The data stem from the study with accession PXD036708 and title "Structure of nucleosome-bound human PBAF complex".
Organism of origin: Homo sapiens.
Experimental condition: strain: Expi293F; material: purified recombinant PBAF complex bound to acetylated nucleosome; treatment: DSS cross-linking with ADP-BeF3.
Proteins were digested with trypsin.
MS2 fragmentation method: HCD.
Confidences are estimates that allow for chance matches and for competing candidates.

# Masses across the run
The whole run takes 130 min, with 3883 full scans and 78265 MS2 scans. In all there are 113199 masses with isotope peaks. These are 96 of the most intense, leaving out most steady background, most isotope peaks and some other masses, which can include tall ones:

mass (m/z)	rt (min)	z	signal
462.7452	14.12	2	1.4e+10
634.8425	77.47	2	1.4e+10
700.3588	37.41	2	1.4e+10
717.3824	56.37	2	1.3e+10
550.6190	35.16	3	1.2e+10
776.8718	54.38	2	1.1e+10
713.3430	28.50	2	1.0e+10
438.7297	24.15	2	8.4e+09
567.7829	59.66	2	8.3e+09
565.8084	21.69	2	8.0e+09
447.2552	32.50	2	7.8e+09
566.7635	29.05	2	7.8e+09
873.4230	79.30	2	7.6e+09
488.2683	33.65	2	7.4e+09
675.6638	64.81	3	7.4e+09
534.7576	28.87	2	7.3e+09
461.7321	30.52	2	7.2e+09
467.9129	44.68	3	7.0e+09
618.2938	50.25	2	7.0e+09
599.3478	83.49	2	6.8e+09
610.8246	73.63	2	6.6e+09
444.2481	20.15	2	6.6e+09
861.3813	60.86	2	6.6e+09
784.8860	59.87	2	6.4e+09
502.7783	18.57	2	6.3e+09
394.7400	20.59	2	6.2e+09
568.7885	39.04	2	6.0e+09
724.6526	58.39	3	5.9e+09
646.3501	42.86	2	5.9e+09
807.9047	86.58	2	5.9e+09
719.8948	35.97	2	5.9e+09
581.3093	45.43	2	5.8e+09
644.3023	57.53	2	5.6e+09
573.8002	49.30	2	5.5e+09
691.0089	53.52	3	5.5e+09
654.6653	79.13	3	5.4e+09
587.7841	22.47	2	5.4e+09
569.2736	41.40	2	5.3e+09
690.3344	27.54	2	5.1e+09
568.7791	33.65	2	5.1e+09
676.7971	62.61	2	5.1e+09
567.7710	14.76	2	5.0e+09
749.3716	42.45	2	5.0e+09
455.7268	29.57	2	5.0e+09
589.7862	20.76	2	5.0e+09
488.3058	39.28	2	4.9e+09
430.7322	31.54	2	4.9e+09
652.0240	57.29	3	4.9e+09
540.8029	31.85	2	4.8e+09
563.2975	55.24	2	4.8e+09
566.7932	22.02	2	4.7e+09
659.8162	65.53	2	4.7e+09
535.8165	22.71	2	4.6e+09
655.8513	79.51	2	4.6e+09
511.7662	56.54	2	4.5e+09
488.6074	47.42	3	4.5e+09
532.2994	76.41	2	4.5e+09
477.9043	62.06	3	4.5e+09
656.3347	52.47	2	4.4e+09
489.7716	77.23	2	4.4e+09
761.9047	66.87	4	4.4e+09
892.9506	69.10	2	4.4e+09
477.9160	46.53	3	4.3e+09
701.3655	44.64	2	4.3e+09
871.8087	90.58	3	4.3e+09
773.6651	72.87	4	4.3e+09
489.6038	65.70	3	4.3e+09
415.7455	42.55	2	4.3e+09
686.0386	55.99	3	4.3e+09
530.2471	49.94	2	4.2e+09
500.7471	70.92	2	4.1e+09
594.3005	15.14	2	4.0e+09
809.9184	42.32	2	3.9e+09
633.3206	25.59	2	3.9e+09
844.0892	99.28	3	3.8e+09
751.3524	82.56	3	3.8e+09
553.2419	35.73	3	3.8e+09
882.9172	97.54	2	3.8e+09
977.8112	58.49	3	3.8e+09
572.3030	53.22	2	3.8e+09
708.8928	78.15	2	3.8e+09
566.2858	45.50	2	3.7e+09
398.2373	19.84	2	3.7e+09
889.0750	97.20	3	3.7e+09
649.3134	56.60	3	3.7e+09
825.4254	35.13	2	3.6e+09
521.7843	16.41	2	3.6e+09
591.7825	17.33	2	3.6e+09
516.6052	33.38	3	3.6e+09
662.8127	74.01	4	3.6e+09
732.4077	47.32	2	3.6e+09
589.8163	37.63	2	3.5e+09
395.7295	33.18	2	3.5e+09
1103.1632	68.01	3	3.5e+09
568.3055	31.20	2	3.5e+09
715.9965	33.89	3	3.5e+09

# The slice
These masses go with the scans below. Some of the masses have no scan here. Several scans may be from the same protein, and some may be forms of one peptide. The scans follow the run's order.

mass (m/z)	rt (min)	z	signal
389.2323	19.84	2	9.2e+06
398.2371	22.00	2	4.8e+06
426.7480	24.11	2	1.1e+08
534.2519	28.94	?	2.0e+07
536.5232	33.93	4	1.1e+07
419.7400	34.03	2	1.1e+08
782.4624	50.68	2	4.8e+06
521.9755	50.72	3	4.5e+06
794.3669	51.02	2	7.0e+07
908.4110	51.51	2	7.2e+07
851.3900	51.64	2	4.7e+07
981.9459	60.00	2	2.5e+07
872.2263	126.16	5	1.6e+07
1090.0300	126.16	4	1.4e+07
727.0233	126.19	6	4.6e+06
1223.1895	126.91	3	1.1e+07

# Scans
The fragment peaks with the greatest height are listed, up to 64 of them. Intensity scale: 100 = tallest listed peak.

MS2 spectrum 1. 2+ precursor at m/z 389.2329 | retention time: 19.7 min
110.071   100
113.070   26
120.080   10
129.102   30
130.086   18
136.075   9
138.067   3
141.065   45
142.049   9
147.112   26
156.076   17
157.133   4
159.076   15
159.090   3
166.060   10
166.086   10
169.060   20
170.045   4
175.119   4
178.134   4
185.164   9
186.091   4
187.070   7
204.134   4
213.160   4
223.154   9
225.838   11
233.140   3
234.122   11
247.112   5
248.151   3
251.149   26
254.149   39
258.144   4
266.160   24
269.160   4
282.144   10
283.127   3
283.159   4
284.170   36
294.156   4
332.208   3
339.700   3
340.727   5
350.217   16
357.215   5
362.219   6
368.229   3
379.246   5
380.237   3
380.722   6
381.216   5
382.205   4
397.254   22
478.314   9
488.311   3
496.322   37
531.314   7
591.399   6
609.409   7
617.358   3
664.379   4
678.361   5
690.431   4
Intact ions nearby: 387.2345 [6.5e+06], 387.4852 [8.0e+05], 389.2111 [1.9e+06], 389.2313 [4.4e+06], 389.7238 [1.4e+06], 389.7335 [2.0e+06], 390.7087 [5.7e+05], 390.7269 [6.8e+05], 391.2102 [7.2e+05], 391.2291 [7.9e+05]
Peak identities: 110.071 = H immonium, 141.065 = a2, 254.149 = a3, 496.322 = y4, 284.170 = y2, 129.102 = y1-H2O, 147.112 = y1, 251.149 = LH internal, 266.160 = y2-H2O, 397.254 = y3, 169.060 = b2, 130.086 = y1-NH3, 350.217 = VLH internal, 282.144 = b3, 478.314 = y4-H2O, 223.154 = LH-CO internal, 185.164 = LV-CO internal, 609.409 = y5, 380.722 = prec-NH3^2, 340.727 = y6^2, 379.246 = y3-H2O, 213.160 = LV internal, 332.208 = y6-NH3^2
Assignment: D[Dehydrated]ALVLHK (confidence 90%)
Source protein: Protein polybromo-1 (PBRM1, Q86U86)

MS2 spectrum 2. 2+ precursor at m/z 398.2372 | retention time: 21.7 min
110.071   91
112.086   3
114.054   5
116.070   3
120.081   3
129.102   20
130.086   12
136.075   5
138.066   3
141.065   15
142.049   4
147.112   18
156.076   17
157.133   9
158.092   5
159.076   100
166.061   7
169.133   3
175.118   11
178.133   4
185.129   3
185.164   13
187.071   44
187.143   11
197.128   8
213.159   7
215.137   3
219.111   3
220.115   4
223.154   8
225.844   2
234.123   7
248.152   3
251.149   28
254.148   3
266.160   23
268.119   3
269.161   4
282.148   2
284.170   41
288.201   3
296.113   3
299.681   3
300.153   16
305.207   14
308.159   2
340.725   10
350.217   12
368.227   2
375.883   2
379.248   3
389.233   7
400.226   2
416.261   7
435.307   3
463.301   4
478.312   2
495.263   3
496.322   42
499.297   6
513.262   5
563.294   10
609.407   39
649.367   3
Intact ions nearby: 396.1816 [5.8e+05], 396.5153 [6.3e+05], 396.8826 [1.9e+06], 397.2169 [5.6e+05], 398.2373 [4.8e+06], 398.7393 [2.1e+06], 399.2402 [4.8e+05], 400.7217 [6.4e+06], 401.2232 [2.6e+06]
Against scan 1, the neutral mass is about 18.01 Da heavier. The peaks in common include that scan's y1, y2, y4, y5 and y6^2. Moved by the same mass: scan 1's b2 to 187.071, b3 to 300.153.
Peak identities: 159.076 = a2, 110.071 = H immonium, 187.071 = b2, 496.322 = y4, 284.170 = y2, 609.407 = y5, 251.149 = LH internal, 266.160 = y2-H2O, 129.102 = y1-H2O, 147.112 = y1, 300.153 = b3, 305.207 = y5^2, 185.164 = LV-CO internal, 350.217 = VLH internal, 130.086 = y1-NH3, 340.725 = y6^2, 157.133 = AL-CO internal, 223.154 = LH-CO internal, 389.233 = prec-H2O^2, 213.159 = LV internal, 463.301 = LVLH internal, 185.129 = AL internal, 649.367 = b6, 478.312 = y4-H2O
Assignment: DALVLHK (confidence 95%)
Source protein: Protein polybromo-1 (PBRM1, Q86U86)

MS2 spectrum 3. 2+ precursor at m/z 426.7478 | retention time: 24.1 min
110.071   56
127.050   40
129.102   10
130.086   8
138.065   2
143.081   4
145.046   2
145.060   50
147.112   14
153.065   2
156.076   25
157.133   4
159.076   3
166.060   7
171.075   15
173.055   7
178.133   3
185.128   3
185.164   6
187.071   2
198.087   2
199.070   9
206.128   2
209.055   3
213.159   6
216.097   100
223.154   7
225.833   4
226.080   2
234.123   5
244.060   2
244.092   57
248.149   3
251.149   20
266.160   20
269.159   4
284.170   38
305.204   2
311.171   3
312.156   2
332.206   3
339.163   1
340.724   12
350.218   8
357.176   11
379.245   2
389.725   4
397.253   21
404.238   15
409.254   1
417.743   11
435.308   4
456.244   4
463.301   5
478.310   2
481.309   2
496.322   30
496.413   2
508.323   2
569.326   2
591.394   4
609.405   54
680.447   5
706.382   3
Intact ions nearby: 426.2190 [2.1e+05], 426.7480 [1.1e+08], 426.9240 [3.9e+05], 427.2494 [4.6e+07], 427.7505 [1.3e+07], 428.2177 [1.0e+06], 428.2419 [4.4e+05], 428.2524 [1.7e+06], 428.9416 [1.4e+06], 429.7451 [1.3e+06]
Against scan 2, this peptide measures about 57.02 Da heavier. Shared peaks include scan 2's y1, y2, y4, y5, y5^2 and y6^2. Moved by the same mass: that scan's b2 to 244.092, b3 to 357.176, b6 to 706.382.
Peak identities: 216.097 = a2, 244.092 = b2, 110.071 = H immonium, 609.405 = y5, 145.060 = a1, 284.170 = y2, 496.322 = y4, 397.253 = y3, 266.160 = y2-H2O, 251.149 = LH internal, 147.112 = y1, 340.724 = y6^2, 417.743 = prec-H2O^2, 357.176 = b3, 129.102 = y1-H2O, 350.218 = VLH internal, 130.086 = y1-NH3, 223.154 = LH-CO internal, 173.055 = b1, 213.159 = LV internal, 185.164 = LV-CO internal, 680.447 = y6, 463.301 = LVLH internal, 456.244 = b4, 157.133 = AL-CO internal, 185.128 = AL internal, 706.382 = b6, 379.245 = y3-H2O, 478.310 = y4-H2O, 569.326 = b5, 226.080 = b2-H2O, 305.204 = y5^2, 339.163 = b3-H2O
Assignment: [Carbamidomethyl]-DALVLHK (confidence 70%); D[Carbamidomethyl]ALVLHK (confidence 20%)
Source protein: Protein polybromo-1 (PBRM1, Q86U86)

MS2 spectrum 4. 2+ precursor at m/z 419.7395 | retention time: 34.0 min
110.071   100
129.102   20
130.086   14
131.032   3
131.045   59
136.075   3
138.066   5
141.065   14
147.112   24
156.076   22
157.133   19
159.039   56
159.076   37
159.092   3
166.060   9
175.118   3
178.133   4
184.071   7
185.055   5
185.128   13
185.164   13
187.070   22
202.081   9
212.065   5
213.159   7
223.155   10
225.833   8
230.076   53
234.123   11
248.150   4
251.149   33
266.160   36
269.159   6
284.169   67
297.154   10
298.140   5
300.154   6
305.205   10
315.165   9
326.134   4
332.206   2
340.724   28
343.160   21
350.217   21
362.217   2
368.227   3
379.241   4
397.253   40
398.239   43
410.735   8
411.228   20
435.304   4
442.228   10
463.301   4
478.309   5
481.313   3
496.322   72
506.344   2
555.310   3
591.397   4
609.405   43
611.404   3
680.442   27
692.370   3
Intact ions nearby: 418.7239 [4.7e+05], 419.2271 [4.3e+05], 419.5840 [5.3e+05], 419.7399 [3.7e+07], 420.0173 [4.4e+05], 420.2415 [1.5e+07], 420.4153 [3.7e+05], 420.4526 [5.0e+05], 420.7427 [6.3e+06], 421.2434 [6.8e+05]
Compared with scan 2, the neutral mass is about 43.00 Da heavier. Recurring here: scan 2's y1, y2, y4, y5, y5^2 and y6^2. Moved by the same mass: scan 2's b2 to 230.076, b3 to 343.160, b6 to 692.370.
Peak identities: 110.071 = H immonium, 496.322 = y4, 284.169 = y2, 131.045 = a1, 159.039 = b1, 230.076 = b2, 609.405 = y5, 397.253 = y3, 266.160 = y2-H2O, 251.149 = LH internal, 340.724 = y6^2, 680.442 = y6, 147.112 = y1, 343.160 = b3, 350.217 = VLH internal, 411.228 = prec-NH3^2, 129.102 = y1-H2O, 157.133 = AL-CO internal, 130.086 = y1-NH3, 185.128 = AL internal, 185.164 = LV-CO internal, 223.155 = LH-CO internal, 305.205 = y5^2, 442.228 = b4, 315.165 = a3, 202.081 = a2, 410.735 = prec-H2O^2, 213.159 = LV internal, 212.065 = b2-H2O, 478.309 = y4-H2O, 379.241 = y3-H2O, 463.301 = LVLH internal, 555.310 = b5, 692.370 = b6
Assignment: [Carbamyl]-DALVLHK (confidence 90%)
Source protein: Protein polybromo-1 (PBRM1, Q86U86)

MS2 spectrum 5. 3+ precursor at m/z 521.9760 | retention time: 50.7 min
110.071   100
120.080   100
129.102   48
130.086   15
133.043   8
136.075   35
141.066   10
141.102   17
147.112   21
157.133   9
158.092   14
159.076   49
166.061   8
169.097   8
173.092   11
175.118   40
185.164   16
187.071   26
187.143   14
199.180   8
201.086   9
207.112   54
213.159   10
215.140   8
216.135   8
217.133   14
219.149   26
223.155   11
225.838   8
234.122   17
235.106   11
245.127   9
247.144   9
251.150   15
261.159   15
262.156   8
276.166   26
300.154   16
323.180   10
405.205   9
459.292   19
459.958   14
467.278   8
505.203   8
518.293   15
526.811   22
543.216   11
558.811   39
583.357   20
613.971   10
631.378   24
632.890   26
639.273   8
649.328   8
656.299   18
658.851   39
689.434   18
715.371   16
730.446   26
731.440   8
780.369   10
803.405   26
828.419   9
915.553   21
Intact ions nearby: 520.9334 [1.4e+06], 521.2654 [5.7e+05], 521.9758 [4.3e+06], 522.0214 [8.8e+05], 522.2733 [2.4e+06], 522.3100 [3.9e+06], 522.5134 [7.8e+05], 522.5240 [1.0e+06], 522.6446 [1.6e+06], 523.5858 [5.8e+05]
Relative to scan 2, the neutral mass is about 768.45 Da heavier. Recurring here: that scan's b2 and b3. Moved by the same mass, divided by the ion's charge: that scan's y1 to 915.553 (y7 here), y5^2 to 689.434 (y11^2 here).
Peak identities: 110.071 = H immonium, 159.076 = a2, 175.118 = y1, 187.071 = b2, 730.446 = y6, 276.166 = y2, 632.890 = y10^2, 631.378 = y5, 526.811 = y8^2, 915.553 = y7, 583.357 = y9^2, 689.434 = y11^2, 300.154 = b3, 518.293 = y4, 158.092 = y1-NH3, 459.958 = y11^3, 405.205 = y3, 467.278 = b8^2
Assignment: DALVLHK[Carbamidomethyl]VLLETR (confidence 70%); DALVLH[Carbamidomethyl]KVLLETR (confidence 5%)
Source protein: Protein polybromo-1 (PBRM1, Q86U86), if the peptide is right

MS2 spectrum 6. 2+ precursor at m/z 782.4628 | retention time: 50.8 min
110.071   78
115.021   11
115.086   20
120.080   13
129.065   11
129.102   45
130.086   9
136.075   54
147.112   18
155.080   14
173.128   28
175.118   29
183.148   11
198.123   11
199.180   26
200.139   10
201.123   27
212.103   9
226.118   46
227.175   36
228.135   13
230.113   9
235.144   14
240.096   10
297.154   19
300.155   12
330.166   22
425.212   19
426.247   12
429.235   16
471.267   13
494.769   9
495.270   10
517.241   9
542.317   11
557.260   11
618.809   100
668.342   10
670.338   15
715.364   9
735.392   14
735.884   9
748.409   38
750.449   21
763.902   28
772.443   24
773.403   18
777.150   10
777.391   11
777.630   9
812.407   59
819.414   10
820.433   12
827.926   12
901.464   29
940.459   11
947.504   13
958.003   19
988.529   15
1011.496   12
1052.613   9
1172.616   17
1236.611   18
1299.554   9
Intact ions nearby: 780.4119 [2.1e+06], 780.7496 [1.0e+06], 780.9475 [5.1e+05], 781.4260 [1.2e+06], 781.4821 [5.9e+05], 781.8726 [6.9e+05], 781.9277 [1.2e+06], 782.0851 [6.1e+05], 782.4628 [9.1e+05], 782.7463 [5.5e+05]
Peak identities: no ion series assigned
Assignment: not identified

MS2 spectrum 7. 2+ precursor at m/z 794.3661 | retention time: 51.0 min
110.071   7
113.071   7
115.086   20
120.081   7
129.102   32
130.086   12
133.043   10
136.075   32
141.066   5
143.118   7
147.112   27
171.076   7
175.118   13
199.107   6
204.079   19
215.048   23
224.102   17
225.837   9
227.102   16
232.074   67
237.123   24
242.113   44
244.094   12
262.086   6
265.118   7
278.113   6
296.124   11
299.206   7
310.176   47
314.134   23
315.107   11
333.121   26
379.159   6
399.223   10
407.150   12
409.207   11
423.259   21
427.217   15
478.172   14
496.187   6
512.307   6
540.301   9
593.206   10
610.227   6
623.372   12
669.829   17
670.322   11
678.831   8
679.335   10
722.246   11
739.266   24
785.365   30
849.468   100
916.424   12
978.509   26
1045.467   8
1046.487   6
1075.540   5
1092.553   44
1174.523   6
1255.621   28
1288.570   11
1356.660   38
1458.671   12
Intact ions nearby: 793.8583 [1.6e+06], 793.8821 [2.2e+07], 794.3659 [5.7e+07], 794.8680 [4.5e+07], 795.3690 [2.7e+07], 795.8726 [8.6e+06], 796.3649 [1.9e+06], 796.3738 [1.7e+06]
Peak identities: 849.468 = y7, 232.074 = b2, 310.176 = y2, 1092.553 = y9, 1356.660 = y11, 136.075 = Y immonium, 129.102 = y1-H2O, 785.365 = prec-H2O^2, 1255.621 = y10, 147.112 = y1, 978.509 = y8, 333.121 = b3, 739.266 = b6, 237.123 = TY-CO internal, 314.134 = PES internal, 423.259 = y3, 204.079 = a2, 669.829 = y11-H2O^2, 227.102 = EP internal, 427.217 = PESL internal, 478.172 = b4-H2O, 623.372 = y5, 130.086 = y1-NH3, 670.322 = y11-NH3^2, 296.124 = PES-H2O internal, 722.246 = b6-NH3, 315.107 = b3-H2O, 593.206 = b5-NH3, 133.043 = C(cam) immonium, 679.335 = y11^2 iso1, 540.301 = PESLI internal, 678.831 = y11^2, 265.118 = TY internal, 199.107 = EP-CO internal, 496.187 = b4, 610.227 = b5, 379.159 = TYN internal, 278.113 = YN internal, 262.086 = C[Carbamidomethyl]T internal, 1075.540 = y9-NH3
Assignment: AC[Carbamidomethyl]TYNEPESLIYK (confidence 99%)
Source protein: Protein polybromo-1 (PBRM1, Q86U86)

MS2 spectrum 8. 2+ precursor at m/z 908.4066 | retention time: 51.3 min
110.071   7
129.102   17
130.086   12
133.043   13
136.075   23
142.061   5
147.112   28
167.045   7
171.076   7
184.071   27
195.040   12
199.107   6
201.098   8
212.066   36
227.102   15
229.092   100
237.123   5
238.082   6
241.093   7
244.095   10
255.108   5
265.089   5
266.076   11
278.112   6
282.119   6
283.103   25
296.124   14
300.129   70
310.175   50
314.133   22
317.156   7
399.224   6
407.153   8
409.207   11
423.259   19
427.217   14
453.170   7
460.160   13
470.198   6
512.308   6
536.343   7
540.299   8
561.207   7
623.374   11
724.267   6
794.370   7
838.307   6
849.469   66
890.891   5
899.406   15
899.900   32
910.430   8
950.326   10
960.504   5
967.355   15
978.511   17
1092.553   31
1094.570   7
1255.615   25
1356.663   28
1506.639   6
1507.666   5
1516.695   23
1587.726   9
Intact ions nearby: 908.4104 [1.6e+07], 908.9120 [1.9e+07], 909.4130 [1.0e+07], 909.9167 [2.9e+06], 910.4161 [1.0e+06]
Relative to scan 7, the neutral mass is about 228.08 Da heavier. Recurring here: scan 7's y2, y3, y5, y7, y8, y9, y10 and y11. Moved by the same mass: that scan's b2 to 460.160 (b4 here), b3 to 561.207 (b5 here), b4 to 724.267 (b6 here), b5 to 838.307 (b7 here), b6 to 967.355 (b8 here).
Peak identities: 229.092 = b2, 300.129 = b3, 849.469 = y7, 310.175 = y2, 212.066 = b2-NH3, 899.900 = prec-NH3^2, 1092.553 = y9, 147.112 = y1, 1356.663 = y11, 283.103 = b3-NH3, 1255.615 = y10, 136.075 = Y immonium, 1516.695 = y12, 314.133 = PES internal, 423.259 = y3, 129.102 = y1-H2O, 978.511 = y8, 227.102 = EP internal, 899.406 = prec-H2O^2, 967.355 = b8, 296.124 = PES-H2O internal, 427.217 = PESL internal, 460.160 = b4, 133.043 = C(cam) immonium, 130.086 = y1-NH3, 623.374 = y5, 950.326 = b8-NH3, 1587.726 = y13, 407.153 = YNE internal, 201.098 = a2, 540.299 = PESLI internal, 536.343 = y4, 561.207 = b5, 794.370 = y13^2, 278.112 = YN internal, 724.267 = b6, 1506.639 = b13, 199.107 = EP-CO internal, 838.307 = b7, 282.119 = b3-H2O, 960.504 = y8-H2O
Assignment: NNAC[Carbamidomethyl]TYNEPESLIYK (confidence 99%)
Source protein: Protein polybromo-1 (PBRM1, Q86U86)

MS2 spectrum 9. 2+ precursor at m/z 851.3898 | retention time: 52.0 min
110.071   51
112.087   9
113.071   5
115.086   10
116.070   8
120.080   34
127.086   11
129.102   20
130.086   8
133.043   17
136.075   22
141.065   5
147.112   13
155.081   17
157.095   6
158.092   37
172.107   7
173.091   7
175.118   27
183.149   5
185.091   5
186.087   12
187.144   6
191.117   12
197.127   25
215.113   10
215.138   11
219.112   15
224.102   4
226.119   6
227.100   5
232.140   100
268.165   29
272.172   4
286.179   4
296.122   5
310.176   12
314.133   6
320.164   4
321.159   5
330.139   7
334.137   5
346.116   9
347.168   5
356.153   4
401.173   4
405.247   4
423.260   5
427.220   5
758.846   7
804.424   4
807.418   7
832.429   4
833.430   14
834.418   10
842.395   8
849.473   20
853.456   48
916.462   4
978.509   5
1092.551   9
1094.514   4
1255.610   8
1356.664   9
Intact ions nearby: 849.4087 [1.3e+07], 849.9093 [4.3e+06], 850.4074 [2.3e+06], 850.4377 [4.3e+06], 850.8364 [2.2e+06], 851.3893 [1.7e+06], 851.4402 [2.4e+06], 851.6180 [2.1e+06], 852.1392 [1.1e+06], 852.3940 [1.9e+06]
Compared with scan 8, the neutral mass is about 114.03 Da lighter. Recurring here: that scan's y1, y2, y3, y7, y8, y9, y10 and y11.
Peak identities: 158.092 = a2, 136.075 = Y immonium, 849.473 = y7, 129.102 = y1-H2O, 133.043 = C(cam) immonium, 147.112 = y1, 310.176 = y2, 186.087 = b2, 346.116 = b3, 1092.551 = y9, 1356.664 = y11, 130.086 = y1-NH3, 1255.610 = y10, 758.846 = y12^2, 314.133 = PES internal, 427.220 = PESL internal, 978.509 = y8, 423.260 = y3, 296.122 = PES-H2O internal, 405.247 = y3-H2O
Assignment: NAC[Carbamidomethyl]TYNEPESLIYK (confidence 99%)
Source protein: Protein polybromo-1 (PBRM1, Q86U86)

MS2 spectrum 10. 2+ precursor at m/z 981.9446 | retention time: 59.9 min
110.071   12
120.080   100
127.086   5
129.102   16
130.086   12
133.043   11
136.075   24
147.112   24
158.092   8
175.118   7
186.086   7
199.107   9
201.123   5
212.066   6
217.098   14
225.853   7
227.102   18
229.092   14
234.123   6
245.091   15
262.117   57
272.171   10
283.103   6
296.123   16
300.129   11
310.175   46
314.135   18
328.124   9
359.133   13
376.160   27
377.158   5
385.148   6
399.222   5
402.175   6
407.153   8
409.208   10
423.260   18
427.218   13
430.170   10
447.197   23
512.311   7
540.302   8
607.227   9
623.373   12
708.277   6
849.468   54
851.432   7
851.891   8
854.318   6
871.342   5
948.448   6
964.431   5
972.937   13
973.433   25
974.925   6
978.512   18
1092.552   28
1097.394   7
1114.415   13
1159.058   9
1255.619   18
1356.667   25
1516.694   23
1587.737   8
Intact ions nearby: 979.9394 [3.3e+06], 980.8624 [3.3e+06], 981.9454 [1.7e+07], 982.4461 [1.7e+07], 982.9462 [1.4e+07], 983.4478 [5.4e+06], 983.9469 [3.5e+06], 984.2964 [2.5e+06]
Against scan 8, this peptide measures about 147.08 Da heavier. Recurring here: that scan's y5, y7, y8, y9, y10, y11, y12 and y13. Shifted by that mass: scan 8's b2 to 376.160 (b3 here), b3 to 447.197 (b4 here), b4 to 607.227 (b5 here), b5 to 708.277 (b6 here), b6 to 871.342 (b7 here).
Peak identities: 120.080 = F immonium, 262.117 = b2, 849.468 = y7, 310.175 = y2, 1092.552 = y9, 376.160 = b3, 973.433 = prec-NH3^2, 1356.667 = y11, 136.075 = Y immonium, 147.112 = y1, 1516.694 = y12, 447.197 = b4, 314.135 = PES internal, 1255.619 = y10, 227.102 = EP internal, 978.512 = y8, 423.260 = y3, 296.123 = PES-H2O internal, 129.102 = y1-H2O, 245.091 = b2-NH3, 229.092 = NN internal, 1114.415 = b9, 359.133 = b3-NH3, 972.937 = prec-H2O^2, 427.218 = PESL internal, 623.373 = y5, 130.086 = y1-NH3, 300.129 = NNA internal, 133.043 = C(cam) immonium, 430.170 = b4-NH3, 607.227 = b5, 199.107 = EP-CO internal, 407.153 = YNE internal, 540.302 = PESLI internal, 158.092 = NA-CO internal, 1587.737 = y13, 186.086 = NA internal, 1097.394 = b9-NH3, 234.123 = a2, 708.277 = b6, 854.318 = b7-NH3, 201.123 = SL internal, 871.342 = b7
Assignment: FNNAC[Carbamidomethyl]TYNEPESLIYK (confidence 99%)
Source protein: Protein polybromo-1 (PBRM1, Q86U86)

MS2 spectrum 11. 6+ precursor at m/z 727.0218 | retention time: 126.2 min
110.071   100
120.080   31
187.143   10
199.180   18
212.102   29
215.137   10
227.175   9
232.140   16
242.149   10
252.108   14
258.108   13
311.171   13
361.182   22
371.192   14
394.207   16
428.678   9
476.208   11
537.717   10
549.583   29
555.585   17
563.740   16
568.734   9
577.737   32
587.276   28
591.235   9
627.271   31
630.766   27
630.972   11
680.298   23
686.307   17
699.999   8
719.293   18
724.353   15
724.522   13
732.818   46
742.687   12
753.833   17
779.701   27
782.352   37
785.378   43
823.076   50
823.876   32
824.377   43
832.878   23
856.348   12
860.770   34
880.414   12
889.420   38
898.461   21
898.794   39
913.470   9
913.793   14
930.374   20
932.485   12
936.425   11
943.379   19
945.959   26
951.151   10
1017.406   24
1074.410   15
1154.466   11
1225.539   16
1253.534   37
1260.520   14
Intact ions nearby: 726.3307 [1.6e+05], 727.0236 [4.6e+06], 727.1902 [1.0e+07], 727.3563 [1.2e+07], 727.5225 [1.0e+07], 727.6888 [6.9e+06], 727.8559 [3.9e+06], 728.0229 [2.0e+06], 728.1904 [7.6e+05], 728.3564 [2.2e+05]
Peak identities: 110.071 = H immonium, 823.076 = y21^3, 732.818 = b13^2, 824.377 = b15-H2O^2 iso1, 785.378 = y20^3, 898.794 = y23^3 iso1, 889.420 = b16^2, 782.352 = b14^2, 1253.534 = b11, 860.770 = y22^3, 577.737 = b10^2, 823.876 = b15-H2O^2, 120.080 = F immonium, 627.271 = b11^2, 212.102 = PN internal, 630.766 = y11^2, 945.959 = b17^2, 1017.406 = b9, 832.878 = b15^2, 680.298 = y12^2, 361.182 = y3, 898.461 = y23^3, 930.374 = b8, 943.379 = y8, 719.293 = y6, 199.180 = LL-CO internal, 753.833 = y13^2, 686.307 = b6, 555.585 = b15^3, 1225.539 = a11, 232.140 = y2, 1074.410 = y9, 252.108 = HN internal, 1260.520 = y11, 371.192 = IQE internal, 311.171 = VPN internal, 258.108 = QE internal, 742.687 = y19^3, 856.348 = y7, 880.414 = b16-H2O^2, 476.208 = y4, 630.972 = b17^3, 1154.466 = b10, 951.151 = b25^3, 242.149 = IQ internal, 215.137 = TL internal, 187.143 = TL-CO internal, 537.717 = y9^2, 913.470 = b24^3, 591.235 = y5, 227.175 = LL internal, 428.678 = y7^2, 568.734 = b10-H2O^2
Assignment: RDLEGDEDSHVPNVTLLIQELIHNLFVSVMSHQDDEGR (confidence 99%)
Source protein: Protein polybromo-1 (PBRM1, Q86U86)

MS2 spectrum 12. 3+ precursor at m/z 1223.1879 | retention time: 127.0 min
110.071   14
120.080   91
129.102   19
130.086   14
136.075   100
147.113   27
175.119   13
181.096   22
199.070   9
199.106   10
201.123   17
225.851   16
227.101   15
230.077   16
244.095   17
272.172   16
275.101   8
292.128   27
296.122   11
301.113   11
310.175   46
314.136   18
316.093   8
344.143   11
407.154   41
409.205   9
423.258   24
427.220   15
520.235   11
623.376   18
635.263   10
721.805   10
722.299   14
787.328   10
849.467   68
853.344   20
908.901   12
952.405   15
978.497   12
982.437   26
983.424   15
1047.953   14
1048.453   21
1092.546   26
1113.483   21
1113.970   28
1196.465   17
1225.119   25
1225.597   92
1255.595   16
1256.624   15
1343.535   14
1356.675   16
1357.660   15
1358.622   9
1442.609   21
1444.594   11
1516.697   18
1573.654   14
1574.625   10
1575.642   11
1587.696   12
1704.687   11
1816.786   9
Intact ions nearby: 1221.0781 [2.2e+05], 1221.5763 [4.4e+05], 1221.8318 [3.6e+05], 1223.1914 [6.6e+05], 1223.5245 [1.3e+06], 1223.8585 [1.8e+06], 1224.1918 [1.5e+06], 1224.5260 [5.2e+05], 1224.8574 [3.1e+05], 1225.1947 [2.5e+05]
Against scan 10, the neutral mass is about 1704.67 Da heavier. Shared peaks include that scan's y2, y3, y5, y7, y8, y9, y11 and y12.
Peak identities: 136.075 = Y immonium, 120.080 = F immonium, 849.467 = y7, 310.175 = y2, 407.154 = b3, 147.113 = y1, 292.128 = b2, 1092.546 = y9, 982.437 = y16^2, 423.258 = y3, 1113.483 = y18^2, 1048.453 = y17^2 iso1, 1442.609 = b12, 853.344 = b7, 129.102 = y1-H2O, 314.136 = PES internal, 1516.697 = y12, 623.376 = y5, 201.123 = SL internal, 1196.465 = b10, 1356.675 = y11, 230.077 = NN[Deamidated] internal, 952.405 = b8, 227.101 = EP internal, 427.220 = PESL internal, 1573.654 = b13, 130.086 = y1-NH3, 722.299 = b6, 1047.953 = y17^2, 1343.535 = b11, 908.901 = y15^2, 978.497 = y8, 301.113 = NN[Deamidated]A internal, 520.235 = b4, 1704.687 = b14, 344.143 = DID internal, 296.122 = PES-H2O internal, 635.263 = b5, 199.106 = EP-CO internal, 1816.786 = y15, 275.101 = b2-NH3
Assignment: YQDIDSMVEDFVMMFNN[Deamidated]AC[Carbamidomethyl]TYNEPESLIYK (confidence 50%); YQDIDSMVEDFVMMFN[Deamidated]NAC[Carbamidomethyl]TYNEPESLIYK (confidence 45%)
Source protein: Protein polybromo-1 (PBRM1, Q86U86)

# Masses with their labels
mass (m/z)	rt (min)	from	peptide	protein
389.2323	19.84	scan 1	D[Dehydrated]ALVLHK	PBRM1
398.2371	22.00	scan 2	DALVLHK	PBRM1
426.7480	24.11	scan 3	[Carbamidomethyl]-DALVLHK (site uncertain)	PBRM1
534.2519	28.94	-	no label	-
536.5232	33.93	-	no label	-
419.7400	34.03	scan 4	[Carbamyl]-DALVLHK	PBRM1
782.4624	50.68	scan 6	no label	-
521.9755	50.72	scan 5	DALVLHK[Carbamidomethyl]VLLETR (uncertain)	PBRM1, if the peptide is right
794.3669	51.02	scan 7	AC[Carbamidomethyl]TYNEPESLIYK	PBRM1
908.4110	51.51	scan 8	NNAC[Carbamidomethyl]TYNEPESLIYK	PBRM1
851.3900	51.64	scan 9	NAC[Carbamidomethyl]TYNEPESLIYK	PBRM1
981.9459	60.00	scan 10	FNNAC[Carbamidomethyl]TYNEPESLIYK	PBRM1
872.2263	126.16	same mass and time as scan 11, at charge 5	RDLEGDEDSHVPNVTLLIQELIHNLFVSVMSHQDDEGR	PBRM1
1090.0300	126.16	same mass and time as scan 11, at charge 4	RDLEGDEDSHVPNVTLLIQELIHNLFVSVMSHQDDEGR	PBRM1
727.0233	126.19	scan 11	RDLEGDEDSHVPNVTLLIQELIHNLFVSVMSHQDDEGR	PBRM1
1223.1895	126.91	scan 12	YQDIDSMVEDFVMMFNN[Deamidated]AC[Carbamidomethyl]TYNEPESLIYK (site uncertain)	PBRM1

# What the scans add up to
- Scans 1, 2, 3, 4, 7, 8, 9, 10, 11 and 12: 7 peptides of Protein polybromo-1 (PBRM1, Q86U86). These scans cover residues 718-754 and 761-798 of its 1689 residues. Scan 5 may belong here too.